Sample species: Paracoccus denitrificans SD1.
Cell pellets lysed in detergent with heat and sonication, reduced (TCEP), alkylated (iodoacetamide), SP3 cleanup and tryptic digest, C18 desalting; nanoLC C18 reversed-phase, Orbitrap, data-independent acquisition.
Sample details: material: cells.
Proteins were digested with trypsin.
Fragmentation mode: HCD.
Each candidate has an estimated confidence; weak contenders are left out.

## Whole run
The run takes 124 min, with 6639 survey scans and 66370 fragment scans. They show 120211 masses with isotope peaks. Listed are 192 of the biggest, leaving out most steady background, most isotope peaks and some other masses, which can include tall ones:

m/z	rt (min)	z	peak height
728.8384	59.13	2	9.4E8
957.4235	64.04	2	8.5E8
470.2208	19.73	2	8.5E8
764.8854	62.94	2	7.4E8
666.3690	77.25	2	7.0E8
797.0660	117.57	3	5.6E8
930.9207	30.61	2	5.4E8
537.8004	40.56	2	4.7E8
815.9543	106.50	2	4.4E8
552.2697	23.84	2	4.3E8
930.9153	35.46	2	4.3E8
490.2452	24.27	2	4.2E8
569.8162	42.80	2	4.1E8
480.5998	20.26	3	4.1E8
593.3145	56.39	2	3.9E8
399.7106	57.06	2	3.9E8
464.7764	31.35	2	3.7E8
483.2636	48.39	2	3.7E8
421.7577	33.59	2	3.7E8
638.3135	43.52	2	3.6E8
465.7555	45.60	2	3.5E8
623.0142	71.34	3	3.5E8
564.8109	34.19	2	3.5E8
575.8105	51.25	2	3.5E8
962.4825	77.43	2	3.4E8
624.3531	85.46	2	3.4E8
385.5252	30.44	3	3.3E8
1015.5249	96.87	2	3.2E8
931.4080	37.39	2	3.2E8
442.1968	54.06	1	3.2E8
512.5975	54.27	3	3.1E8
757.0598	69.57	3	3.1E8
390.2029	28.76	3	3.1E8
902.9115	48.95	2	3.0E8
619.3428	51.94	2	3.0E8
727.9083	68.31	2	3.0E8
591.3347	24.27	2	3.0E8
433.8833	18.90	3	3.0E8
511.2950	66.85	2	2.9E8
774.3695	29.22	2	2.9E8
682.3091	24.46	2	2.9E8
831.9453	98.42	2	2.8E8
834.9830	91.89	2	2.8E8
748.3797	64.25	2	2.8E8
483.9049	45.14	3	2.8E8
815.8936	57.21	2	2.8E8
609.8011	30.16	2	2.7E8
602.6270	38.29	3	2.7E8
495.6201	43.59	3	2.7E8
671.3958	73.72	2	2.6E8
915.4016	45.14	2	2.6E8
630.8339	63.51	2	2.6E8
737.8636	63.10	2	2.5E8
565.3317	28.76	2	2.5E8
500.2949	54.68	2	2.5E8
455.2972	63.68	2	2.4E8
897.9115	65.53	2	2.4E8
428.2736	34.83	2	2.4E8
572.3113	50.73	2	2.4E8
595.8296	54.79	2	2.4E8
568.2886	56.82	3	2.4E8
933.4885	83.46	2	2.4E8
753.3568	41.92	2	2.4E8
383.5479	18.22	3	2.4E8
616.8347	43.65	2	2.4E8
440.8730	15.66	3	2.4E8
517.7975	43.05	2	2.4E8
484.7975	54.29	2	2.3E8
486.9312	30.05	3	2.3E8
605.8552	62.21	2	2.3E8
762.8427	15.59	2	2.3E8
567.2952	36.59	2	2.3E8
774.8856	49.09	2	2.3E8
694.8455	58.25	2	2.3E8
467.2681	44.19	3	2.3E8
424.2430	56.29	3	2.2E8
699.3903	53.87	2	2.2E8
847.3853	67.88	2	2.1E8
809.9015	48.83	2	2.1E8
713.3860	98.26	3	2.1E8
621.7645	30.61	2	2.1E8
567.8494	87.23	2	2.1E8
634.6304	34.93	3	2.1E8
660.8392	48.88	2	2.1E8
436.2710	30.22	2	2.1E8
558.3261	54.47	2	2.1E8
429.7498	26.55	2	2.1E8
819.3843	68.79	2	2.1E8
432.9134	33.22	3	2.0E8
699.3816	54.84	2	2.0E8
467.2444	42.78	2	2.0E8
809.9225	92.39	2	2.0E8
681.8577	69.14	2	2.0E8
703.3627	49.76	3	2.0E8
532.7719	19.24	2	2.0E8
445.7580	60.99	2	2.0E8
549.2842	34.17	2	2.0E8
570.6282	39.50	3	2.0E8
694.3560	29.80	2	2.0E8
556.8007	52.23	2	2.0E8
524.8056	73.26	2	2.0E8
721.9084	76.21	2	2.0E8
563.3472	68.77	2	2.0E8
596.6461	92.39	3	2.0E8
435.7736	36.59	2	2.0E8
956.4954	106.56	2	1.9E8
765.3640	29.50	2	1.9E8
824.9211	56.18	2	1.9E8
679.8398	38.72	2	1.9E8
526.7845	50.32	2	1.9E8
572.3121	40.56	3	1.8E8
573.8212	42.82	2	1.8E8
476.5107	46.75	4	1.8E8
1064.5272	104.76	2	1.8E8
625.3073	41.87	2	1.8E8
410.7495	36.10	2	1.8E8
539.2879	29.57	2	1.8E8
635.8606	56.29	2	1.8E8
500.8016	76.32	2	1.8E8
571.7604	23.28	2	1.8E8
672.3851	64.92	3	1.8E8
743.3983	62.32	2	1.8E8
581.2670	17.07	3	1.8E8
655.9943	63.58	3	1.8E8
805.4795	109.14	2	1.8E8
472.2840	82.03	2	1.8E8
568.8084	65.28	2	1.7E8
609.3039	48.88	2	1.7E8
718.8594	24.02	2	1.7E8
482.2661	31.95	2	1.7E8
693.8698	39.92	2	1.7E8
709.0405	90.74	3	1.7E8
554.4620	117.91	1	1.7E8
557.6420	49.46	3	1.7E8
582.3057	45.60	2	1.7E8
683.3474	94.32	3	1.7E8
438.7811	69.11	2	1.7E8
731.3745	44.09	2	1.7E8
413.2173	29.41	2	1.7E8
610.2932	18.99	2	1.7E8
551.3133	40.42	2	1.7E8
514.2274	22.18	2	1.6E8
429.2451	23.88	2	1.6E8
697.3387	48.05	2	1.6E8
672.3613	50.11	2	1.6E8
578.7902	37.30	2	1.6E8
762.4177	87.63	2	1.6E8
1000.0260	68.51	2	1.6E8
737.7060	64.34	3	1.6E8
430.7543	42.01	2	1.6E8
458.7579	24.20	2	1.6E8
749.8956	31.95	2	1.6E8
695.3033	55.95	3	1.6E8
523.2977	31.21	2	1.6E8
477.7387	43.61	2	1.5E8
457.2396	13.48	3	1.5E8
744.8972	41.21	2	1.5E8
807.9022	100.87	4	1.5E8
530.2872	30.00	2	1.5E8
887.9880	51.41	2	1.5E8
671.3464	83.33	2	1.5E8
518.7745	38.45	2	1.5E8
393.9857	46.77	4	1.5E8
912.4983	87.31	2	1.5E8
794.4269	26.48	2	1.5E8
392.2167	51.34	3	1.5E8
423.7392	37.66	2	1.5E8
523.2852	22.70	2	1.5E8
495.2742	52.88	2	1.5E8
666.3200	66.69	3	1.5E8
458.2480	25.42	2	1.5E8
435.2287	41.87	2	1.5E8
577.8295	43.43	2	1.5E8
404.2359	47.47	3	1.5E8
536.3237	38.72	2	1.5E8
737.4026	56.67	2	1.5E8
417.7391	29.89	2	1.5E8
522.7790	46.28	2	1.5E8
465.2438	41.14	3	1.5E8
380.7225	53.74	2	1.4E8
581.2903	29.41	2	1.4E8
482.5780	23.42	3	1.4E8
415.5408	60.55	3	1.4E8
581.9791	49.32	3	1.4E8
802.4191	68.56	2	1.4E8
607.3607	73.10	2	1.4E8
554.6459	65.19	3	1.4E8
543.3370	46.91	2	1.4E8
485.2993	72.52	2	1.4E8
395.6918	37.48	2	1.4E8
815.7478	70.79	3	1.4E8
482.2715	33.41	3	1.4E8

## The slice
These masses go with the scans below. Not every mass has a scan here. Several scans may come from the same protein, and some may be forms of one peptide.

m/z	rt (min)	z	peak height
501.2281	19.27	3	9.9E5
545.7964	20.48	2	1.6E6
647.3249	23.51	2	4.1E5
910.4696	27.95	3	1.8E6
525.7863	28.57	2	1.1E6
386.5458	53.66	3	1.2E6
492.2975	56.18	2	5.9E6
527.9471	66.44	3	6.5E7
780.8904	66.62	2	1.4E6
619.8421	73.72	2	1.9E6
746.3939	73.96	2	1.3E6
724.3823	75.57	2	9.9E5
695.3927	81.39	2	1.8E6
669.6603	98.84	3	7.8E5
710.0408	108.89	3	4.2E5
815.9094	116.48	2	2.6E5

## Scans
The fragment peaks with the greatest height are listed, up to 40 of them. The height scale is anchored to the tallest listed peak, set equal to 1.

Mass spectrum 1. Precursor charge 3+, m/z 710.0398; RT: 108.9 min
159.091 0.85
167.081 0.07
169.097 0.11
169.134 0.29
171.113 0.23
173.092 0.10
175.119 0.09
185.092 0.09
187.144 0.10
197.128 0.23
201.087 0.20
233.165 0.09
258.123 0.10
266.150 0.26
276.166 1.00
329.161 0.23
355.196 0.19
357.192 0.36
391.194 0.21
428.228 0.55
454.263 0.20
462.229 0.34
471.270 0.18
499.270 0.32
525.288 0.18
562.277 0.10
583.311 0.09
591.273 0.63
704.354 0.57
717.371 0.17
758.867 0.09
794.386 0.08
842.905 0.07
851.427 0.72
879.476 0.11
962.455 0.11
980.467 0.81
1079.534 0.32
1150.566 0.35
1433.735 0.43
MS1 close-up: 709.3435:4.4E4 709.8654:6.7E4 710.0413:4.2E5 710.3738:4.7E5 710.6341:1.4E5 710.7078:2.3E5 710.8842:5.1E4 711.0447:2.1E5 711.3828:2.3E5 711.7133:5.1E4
Proposed sequence: AVWAAPVPSVAVEFLEADTR
Probability: 0.99
Protein: Activator of Hsp90 ATPase 1 family protein (Pden_1216, A1B1C7)
Marked peaks:
immonium W 159.091
int. PS-18 167.081
int. AP 169.097
int. PV-28 169.134
b2 171.113
int. EA-28 173.092
y1 175.119
int. PS 185.092
int. PV 197.128
int. EA 201.087
int. WA 258.123
y2 276.166
int. WAA 329.161
int. PSVA 355.196
b3 357.192
y3 391.194
b4 428.228
int. PSVAV 454.263
y4 462.229
a5 471.270
b5 499.270
int. PSVAVE 583.311
y5 591.273
y6 704.354
y13^2 717.371
y7 851.427
b9 879.476
y8-18 962.455
y8 980.467
y9 1079.534
y10 1150.566
y13 1433.735

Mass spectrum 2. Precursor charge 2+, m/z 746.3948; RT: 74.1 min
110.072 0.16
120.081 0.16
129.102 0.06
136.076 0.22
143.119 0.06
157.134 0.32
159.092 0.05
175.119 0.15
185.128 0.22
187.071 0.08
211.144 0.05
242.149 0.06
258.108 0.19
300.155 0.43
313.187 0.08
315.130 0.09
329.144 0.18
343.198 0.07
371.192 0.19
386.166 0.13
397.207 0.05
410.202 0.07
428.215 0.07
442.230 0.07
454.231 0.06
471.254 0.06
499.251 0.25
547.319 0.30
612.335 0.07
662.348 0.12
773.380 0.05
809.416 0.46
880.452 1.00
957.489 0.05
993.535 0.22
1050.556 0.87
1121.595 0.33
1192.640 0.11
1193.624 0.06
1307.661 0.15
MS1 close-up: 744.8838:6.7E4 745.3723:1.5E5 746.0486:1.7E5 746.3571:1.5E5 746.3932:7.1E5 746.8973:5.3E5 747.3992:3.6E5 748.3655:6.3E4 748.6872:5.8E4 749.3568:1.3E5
Proposed sequence: ALDAAGIAFDSALTR
Probability: 0.99
Protein: Transcriptional regulator, LacI family (Pden_2621, A1B5B4)
Marked peaks:
immonium F 120.081
a2 157.134
y1 175.119
b2 185.128
int. DA 187.071
int. AGI 242.149
int. DAA 258.108
b3 300.155
int. AAGI 313.187
int. DAAG 315.130
a4 343.198
b4 371.192
b5 442.230
a6 471.254
b6 499.251
y5 547.319
b7 612.335
y6 662.348
y7 809.416
y8 880.452
y9 993.535
y10 1050.556
y11 1121.595
y12 1192.640
y13 1307.661

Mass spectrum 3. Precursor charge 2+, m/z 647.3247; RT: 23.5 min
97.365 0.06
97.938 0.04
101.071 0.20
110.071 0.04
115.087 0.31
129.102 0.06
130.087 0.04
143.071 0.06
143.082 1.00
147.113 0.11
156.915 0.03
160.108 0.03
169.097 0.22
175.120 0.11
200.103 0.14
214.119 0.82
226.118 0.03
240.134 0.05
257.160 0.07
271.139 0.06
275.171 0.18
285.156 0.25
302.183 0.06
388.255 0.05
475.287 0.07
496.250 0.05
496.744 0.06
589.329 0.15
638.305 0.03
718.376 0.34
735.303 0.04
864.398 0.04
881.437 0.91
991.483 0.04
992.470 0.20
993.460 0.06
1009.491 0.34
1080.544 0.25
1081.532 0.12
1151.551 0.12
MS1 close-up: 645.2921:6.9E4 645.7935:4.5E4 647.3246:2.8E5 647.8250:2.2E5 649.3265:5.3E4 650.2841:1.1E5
Proposed sequence: AAAAQYENSLGAK
Probability: 0.99
Protein: methylmalonyl-CoA epimerase (Pden_2178, A1B426)
Marked peaks:
immonium Q 101.071
a2 115.087
y1-18 129.102
y1-17 130.087
b2 143.082
y1 147.113
int. AQ 200.103
b3 214.119
y3-18 257.160
int. AAQ 271.139
y3 275.171
b4 285.156
y4 388.255
y5 475.287
y9-18^2 496.250
y9-17^2 496.744
y6 589.329
y7 718.376
y8-17 864.398
y8 881.437
y9-18 991.483
y9-17 992.470
y9 1009.491
y10 1080.544

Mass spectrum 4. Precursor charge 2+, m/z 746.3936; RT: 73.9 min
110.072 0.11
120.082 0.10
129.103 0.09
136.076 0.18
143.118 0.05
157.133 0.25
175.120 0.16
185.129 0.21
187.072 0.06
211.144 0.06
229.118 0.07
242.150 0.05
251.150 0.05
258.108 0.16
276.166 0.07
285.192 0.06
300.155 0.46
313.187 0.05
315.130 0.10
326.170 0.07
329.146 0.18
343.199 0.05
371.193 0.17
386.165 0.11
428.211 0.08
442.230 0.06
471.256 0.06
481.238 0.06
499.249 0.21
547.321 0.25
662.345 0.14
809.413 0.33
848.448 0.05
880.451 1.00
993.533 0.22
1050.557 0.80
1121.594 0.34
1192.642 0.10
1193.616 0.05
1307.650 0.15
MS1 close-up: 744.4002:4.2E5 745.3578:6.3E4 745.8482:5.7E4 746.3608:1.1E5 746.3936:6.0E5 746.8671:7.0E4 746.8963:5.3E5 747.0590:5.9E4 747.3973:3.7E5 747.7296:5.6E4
Same precursor as scan 2 and at about the same time. The peaks in common include scan 2's y5, y6, y7, y8, y9, y10, y11 and y13.
Proposed sequence: ALDAAGIAFDSALTR
Probability: 0.99
Protein: Transcriptional regulator, LacI family (Pden_2621, A1B5B4)
Marked peaks:
immonium F 120.082
a2 157.133
y1 175.120
b2 185.129
int. DA 187.072
int. LD 229.118
int. AGI 242.150
int. DAA 258.108
y2 276.166
b3 300.155
int. AAGI 313.187
int. DAAG 315.130
a4 343.199
b4 371.193
b5 442.230
a6 471.256
b6-18 481.238
b6 499.249
y5 547.321
y6 662.345
y7 809.413
y8 880.451
y9 993.533
y10 1050.557
y11 1121.594
y13 1307.650

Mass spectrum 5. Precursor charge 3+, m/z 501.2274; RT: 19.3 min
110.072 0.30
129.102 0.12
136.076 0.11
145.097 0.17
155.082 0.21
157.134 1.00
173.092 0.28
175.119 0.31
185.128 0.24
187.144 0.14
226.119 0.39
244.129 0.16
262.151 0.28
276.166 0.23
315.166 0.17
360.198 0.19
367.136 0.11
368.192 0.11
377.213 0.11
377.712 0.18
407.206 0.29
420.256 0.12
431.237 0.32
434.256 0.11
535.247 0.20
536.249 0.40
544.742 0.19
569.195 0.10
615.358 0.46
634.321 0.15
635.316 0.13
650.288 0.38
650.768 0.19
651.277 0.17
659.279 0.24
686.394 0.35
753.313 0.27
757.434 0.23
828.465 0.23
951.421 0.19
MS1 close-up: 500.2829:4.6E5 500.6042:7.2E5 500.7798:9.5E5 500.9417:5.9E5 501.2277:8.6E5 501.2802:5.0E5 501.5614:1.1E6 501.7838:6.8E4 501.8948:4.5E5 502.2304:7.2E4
Proposed sequence: ALNDHSDVNEMTR
Probability: 0.99
Protein: Transcriptional regulator, LacI family (Pden_2621, A1B5B4)
Marked peaks:
immonium H 110.072
a2 157.134
y1 175.119
b2 185.128
y2 276.166
int. NDH 367.136
y3 407.206
y4 536.249
y9^2 544.742
y5 650.288
y11-17^2 650.768
y11^2 659.279
b7 753.313
y8 951.421

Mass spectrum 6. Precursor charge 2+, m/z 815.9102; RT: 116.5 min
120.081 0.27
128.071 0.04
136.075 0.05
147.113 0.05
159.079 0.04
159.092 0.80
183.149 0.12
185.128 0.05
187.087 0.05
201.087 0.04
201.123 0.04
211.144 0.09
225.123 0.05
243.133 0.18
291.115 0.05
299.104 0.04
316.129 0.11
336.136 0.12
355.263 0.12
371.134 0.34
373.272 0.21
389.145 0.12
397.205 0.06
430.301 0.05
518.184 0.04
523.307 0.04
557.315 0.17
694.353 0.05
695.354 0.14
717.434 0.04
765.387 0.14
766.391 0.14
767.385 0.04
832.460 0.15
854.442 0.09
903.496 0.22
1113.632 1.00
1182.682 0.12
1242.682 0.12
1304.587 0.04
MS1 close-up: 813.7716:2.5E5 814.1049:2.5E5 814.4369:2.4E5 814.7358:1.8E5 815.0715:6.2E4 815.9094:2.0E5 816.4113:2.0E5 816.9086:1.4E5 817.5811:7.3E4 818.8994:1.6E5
Proposed sequence: DSWEPLADCLAGLLK
Probability: 0.90
Protein: Transcriptional regulator, LacI family (Pden_2621, A1B5B4)
Marked peaks:
y1 147.113
immonium W 159.092
int. PL-28 183.149
int. LA 185.128
int. PL 211.144
int. WE 316.129
b3-18 371.134
b3 389.145
int. PLAD 397.205
y4 430.301
b4 518.184
y11^2 557.315
y7 717.434
y8 832.460
y9 903.496
y11 1113.632
y12 1242.682

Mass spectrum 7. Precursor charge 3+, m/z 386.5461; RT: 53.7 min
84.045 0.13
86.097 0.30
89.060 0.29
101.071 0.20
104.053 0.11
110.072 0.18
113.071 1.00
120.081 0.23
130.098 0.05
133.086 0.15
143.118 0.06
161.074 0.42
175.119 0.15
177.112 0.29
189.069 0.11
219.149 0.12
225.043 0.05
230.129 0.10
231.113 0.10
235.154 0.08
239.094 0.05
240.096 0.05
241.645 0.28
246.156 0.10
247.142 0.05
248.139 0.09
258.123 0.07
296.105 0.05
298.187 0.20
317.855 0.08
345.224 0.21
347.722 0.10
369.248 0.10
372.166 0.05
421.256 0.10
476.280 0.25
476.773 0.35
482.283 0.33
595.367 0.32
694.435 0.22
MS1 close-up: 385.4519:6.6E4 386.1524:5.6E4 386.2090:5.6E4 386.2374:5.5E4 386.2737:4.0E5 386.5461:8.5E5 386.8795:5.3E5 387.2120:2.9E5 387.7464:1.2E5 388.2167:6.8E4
Proposed sequence: GMQFVLHVAR
Probability: 0.99
Protein: Transcriptional regulator, LacI family (Pden_2621, A1B5B4)
Marked peaks:
immonium Q-17 84.045
immonium L/I 86.097
immonium Q 101.071
immonium M 104.053
immonium H 110.072
immonium F 120.081
a2 161.074
y1 175.119
b2 189.069
int. FV-28 219.149
y4^2 241.645
y2 246.156
int. FV 247.142
y5^2 298.187
y3 345.224
y6^2 347.722
y7^2 421.256
y8-17^2 476.773
y4 482.283
y5 595.367
y6 694.435

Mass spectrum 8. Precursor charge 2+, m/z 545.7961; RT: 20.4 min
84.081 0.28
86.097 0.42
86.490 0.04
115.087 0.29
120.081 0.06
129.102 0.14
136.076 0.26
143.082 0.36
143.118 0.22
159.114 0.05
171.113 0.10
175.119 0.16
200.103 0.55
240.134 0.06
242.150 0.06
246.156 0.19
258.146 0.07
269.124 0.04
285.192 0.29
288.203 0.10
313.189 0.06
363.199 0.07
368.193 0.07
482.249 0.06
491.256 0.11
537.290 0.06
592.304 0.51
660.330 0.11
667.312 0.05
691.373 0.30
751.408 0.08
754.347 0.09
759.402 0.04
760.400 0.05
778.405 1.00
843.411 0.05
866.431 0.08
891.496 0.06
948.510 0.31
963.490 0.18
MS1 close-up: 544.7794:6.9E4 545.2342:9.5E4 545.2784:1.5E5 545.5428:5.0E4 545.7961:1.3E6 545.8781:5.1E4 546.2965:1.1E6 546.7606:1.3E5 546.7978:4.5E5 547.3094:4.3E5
Proposed sequence: AAGLSVTQTSR
Probability: 0.99
Protein: Transcriptional regulator, LacI family (Pden_2621, A1B5B4)
Marked peaks:
immonium L/I 86.097
a2 115.087
b2 143.082
int. GL-28 143.118
int. GL 171.113
y1 175.119
b3 200.103
int. GLS-18 240.134
int. AGL 242.150
int. GLS 258.146
a4 285.192
b4 313.189
y3 363.199
y4 491.256
y5 592.304
y6 691.373
y7-18 760.400
y7 778.405
y8 891.496
y9 948.510

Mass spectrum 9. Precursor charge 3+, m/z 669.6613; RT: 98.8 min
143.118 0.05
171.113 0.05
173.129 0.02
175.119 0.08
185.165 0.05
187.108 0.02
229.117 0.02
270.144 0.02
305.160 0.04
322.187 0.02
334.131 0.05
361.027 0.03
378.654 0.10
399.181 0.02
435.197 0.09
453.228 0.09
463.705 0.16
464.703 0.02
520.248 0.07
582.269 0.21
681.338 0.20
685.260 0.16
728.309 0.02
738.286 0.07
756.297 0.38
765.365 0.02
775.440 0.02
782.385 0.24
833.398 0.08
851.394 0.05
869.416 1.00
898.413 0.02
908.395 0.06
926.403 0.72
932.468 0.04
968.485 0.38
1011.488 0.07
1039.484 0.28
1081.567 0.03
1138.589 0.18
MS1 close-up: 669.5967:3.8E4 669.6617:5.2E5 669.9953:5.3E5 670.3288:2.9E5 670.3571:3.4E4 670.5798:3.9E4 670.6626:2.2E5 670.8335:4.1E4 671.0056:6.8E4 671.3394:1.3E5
Proposed sequence: HGEMTEALGLVSTVEMFR
Probability: 0.99
Protein: Transcriptional regulator, LacI family (Pden_2621, A1B5B4)
Marked peaks:
int. LG-28 143.118
int. LG 171.113
y1 175.119
int. VS 187.108
int. VE 229.117
y2-17 305.160
y2 322.187
b6-18^2 334.131
b7^2 378.654
b8^2 435.197
y3 453.228
b9^2 463.705
b10^2 520.248
y4 582.269
y5 681.338
b6 685.260
b7-18 738.286
b7 756.297
y6-17 765.365
y6 782.385
y7 869.416
a9 898.413
b9-18 908.395
b9 926.403
y8 968.485
a10 1011.488
b10 1039.484
y9 1081.567
y10 1138.589

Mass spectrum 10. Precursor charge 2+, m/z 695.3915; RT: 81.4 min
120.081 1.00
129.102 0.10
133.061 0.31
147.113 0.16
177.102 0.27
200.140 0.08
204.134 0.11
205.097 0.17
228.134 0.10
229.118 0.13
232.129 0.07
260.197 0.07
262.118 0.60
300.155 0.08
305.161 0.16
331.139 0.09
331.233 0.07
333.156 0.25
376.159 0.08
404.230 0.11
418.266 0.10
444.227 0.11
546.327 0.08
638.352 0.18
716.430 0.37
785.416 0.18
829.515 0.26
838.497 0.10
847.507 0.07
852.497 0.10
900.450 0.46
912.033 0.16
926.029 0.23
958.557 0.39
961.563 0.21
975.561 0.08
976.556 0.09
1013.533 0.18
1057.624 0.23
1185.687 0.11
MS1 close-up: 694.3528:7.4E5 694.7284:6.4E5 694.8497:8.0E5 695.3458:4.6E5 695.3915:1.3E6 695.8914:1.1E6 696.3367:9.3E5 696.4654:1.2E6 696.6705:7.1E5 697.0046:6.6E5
Proposed sequence: GFGAVELGLQTLGK
Probability: 0.99
Protein: Activator of Hsp90 ATPase 1 family protein (Pden_1216, A1B1C7)
Marked peaks:
immonium F 120.081
y1-18 129.102
y1 147.113
a2 177.102
y2 204.134
b2 205.097
int. GAV 228.134
int. VE 229.118
b3 262.118
int. AVE 300.155
a4 305.161
b4 333.156
y4 418.266
y5 546.327
y7 716.430
y8 829.515
y9 958.557
y10 1057.624
y12 1185.687
Looks chimeric with: GGFNLNFGSYALK (2+), giving y2 260.197, y3 331.233, b4 376.159, y6 638.352, y7 785.416

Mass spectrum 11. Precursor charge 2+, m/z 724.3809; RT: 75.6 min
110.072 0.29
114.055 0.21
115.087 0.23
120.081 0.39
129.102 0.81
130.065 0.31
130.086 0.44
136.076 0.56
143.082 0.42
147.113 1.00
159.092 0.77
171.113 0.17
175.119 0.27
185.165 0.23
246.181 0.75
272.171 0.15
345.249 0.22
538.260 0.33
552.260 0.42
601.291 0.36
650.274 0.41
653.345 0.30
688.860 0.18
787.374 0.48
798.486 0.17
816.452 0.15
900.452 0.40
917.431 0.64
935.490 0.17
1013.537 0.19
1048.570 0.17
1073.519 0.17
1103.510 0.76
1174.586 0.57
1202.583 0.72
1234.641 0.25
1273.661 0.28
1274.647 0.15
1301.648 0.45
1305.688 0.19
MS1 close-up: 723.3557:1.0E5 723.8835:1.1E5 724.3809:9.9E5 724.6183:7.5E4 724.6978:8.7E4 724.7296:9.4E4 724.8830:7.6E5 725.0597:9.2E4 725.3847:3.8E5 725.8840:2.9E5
Proposed sequence: LGYTLLWGENGPK
Probability: 0.99
Protein: Activator of Hsp90 ATPase 1 family protein (Pden_1216, A1B1C7)
Marked peaks:
y1-18 129.102
y1-17 130.086
immonium Y 136.076
y1 147.113
immonium W 159.092
b2 171.113
y6 601.291
y7 787.374
y8 900.452
y9 1013.537
a12 1273.661
b12 1301.648

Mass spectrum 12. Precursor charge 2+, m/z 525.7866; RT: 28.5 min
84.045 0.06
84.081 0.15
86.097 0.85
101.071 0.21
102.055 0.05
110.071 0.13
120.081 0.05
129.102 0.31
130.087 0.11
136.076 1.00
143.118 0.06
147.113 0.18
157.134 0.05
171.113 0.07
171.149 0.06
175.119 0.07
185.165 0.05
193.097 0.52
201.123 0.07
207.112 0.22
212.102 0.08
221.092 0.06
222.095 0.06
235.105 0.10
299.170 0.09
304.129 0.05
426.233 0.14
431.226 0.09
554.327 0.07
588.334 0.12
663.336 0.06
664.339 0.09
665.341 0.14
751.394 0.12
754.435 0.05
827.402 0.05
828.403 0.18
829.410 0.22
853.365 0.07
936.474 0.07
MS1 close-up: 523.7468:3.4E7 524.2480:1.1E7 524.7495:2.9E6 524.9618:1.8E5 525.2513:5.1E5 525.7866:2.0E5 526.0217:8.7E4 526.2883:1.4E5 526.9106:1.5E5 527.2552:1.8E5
Proposed sequence: not identified

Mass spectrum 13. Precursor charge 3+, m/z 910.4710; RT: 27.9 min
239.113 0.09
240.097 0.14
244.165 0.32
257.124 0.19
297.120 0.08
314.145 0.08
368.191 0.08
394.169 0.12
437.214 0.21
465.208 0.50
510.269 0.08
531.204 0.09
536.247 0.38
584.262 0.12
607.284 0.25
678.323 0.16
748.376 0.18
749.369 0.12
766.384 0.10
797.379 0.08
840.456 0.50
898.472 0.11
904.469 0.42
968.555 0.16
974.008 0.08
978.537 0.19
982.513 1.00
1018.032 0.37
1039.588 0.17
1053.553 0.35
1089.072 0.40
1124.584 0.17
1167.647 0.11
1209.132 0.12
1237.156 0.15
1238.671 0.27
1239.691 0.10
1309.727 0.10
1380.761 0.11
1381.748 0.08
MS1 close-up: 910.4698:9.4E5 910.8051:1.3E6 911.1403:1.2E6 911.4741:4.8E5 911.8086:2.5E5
Proposed sequence: no confident match

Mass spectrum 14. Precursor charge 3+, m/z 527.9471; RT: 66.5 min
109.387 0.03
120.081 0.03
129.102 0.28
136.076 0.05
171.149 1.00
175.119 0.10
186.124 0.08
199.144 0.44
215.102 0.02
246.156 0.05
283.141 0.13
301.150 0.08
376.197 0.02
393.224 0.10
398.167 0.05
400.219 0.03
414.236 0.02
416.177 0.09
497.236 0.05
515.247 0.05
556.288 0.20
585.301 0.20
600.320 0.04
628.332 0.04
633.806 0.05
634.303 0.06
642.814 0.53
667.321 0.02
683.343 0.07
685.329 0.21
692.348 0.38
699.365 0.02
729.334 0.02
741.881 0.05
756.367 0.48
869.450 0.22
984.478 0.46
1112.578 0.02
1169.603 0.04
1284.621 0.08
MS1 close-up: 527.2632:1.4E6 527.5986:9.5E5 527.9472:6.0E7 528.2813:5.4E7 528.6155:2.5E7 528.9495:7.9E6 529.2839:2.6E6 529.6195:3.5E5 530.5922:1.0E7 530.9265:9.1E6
Proposed sequence: unassigned

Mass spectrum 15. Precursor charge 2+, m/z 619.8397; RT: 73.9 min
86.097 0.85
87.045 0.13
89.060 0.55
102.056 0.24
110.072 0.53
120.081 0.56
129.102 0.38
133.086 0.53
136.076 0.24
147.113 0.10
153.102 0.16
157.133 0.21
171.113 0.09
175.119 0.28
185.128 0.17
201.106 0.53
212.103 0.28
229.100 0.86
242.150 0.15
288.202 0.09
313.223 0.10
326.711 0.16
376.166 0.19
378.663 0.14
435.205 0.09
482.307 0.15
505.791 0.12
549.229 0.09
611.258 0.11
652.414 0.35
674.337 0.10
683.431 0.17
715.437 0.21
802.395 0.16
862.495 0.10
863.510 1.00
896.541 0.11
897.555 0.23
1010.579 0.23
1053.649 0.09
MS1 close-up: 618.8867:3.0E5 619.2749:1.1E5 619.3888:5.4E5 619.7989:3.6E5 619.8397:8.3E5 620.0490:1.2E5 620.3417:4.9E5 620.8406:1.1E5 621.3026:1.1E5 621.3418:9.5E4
Proposed sequence: ASAFFPALSVTK
Probability: 0.55
Competing matches: PMFPNPPGLLR - 0.25; something unlisted - 0.20
Protein: Transcriptional regulator, LacI family (Pden_2621, A1B5B4), if the peptide is right
Marked peaks, taking the likeliest candidate:
immonium L/I 86.097
immonium F 120.081
y1-18 129.102
y1 147.113
b3-18 212.103
b7-18 674.337
y7 715.437
y8 862.495

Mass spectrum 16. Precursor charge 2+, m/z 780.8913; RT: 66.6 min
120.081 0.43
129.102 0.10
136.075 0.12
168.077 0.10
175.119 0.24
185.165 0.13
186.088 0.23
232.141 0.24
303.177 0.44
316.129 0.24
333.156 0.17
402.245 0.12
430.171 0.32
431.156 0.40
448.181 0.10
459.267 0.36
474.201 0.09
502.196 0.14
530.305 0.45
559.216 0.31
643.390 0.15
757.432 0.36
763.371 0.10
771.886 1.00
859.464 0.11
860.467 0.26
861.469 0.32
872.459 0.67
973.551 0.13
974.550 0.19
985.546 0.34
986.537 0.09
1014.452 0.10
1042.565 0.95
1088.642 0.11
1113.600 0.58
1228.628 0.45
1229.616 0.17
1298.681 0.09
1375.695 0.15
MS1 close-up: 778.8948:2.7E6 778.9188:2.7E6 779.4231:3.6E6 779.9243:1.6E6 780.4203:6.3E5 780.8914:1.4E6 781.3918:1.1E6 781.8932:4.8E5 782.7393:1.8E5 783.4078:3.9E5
Proposed sequence: QGFDAGLDNLAGVAGR
Probability: 0.99
Protein: Activator of Hsp90 ATPase 1 family protein (Pden_1216, A1B1C7)
Marked peaks:
immonium F 120.081
b2-18 168.077
y1 175.119
b2 186.088
y2 232.141
y3 303.177
b3-17 316.129
b3 333.156
y4 402.245
b4-18 430.171
b4-17 431.156
b4 448.181
y5 459.267
b5-17 502.196
y6 530.305
b6-17 559.216
y7 643.390
y8 757.432
prec-18^2 771.886
y9 872.459
y10 985.546
b10-17 1014.452
y11 1042.565
y12 1113.600
y13 1228.628
y14 1375.695

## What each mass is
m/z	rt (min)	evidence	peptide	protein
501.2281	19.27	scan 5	ALNDHSDVNEMTR	Transcriptional regulator, LacI family (A1B5B4)
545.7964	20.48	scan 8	AAGLSVTQTSR	Transcriptional regulator, LacI family (A1B5B4)
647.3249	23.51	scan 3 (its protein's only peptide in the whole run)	AAAAQYENSLGAK	methylmalonyl-CoA epimerase (A1B426) (rests on one peptide)
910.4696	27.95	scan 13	unknown	-
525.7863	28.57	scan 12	unknown	-
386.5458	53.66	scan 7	GMQFVLHVAR	Transcriptional regulator, LacI family (A1B5B4)
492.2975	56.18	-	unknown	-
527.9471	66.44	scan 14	unknown	-
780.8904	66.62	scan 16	QGFDAGLDNLAGVAGR	Activator of Hsp90 ATPase 1 family protein (A1B1C7)
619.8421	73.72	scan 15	ASAFFPALSVTK (uncertain)	Transcriptional regulator, LacI family (A1B5B4), if the peptide is right
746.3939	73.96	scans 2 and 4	ALDAAGIAFDSALTR	Transcriptional regulator, LacI family (A1B5B4)
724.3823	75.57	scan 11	LGYTLLWGENGPK	Activator of Hsp90 ATPase 1 family protein (A1B1C7)
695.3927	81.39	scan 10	GFGAVELGLQTLGK	Activator of Hsp90 ATPase 1 family protein (A1B1C7)
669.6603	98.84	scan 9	HGEMTEALGLVSTVEMFR	Transcriptional regulator, LacI family (A1B5B4)
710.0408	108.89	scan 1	AVWAAPVPSVAVEFLEADTR	Activator of Hsp90 ATPase 1 family protein (A1B1C7)
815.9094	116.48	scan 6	DSWEPLADCLAGLLK	Transcriptional regulator, LacI family (A1B5B4)

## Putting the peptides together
- Scans 1, 10, 11 and 16: 4 peptides of Activator of Hsp90 ATPase 1 family protein (Pden_1216, A1B1C7). These scans cover residues 31-50, 132-147, 223-235 and 269-282 of its 290 residues.
- Scans 2, 4, 5, 6, 7, 8 and 9: 6 peptides of Transcriptional regulator, LacI family (Pden_2621, A1B5B4). These scans cover residues 10-33, 93-102, 205-237 and 302-316 of its 342 residues. Scan 15 may belong here too.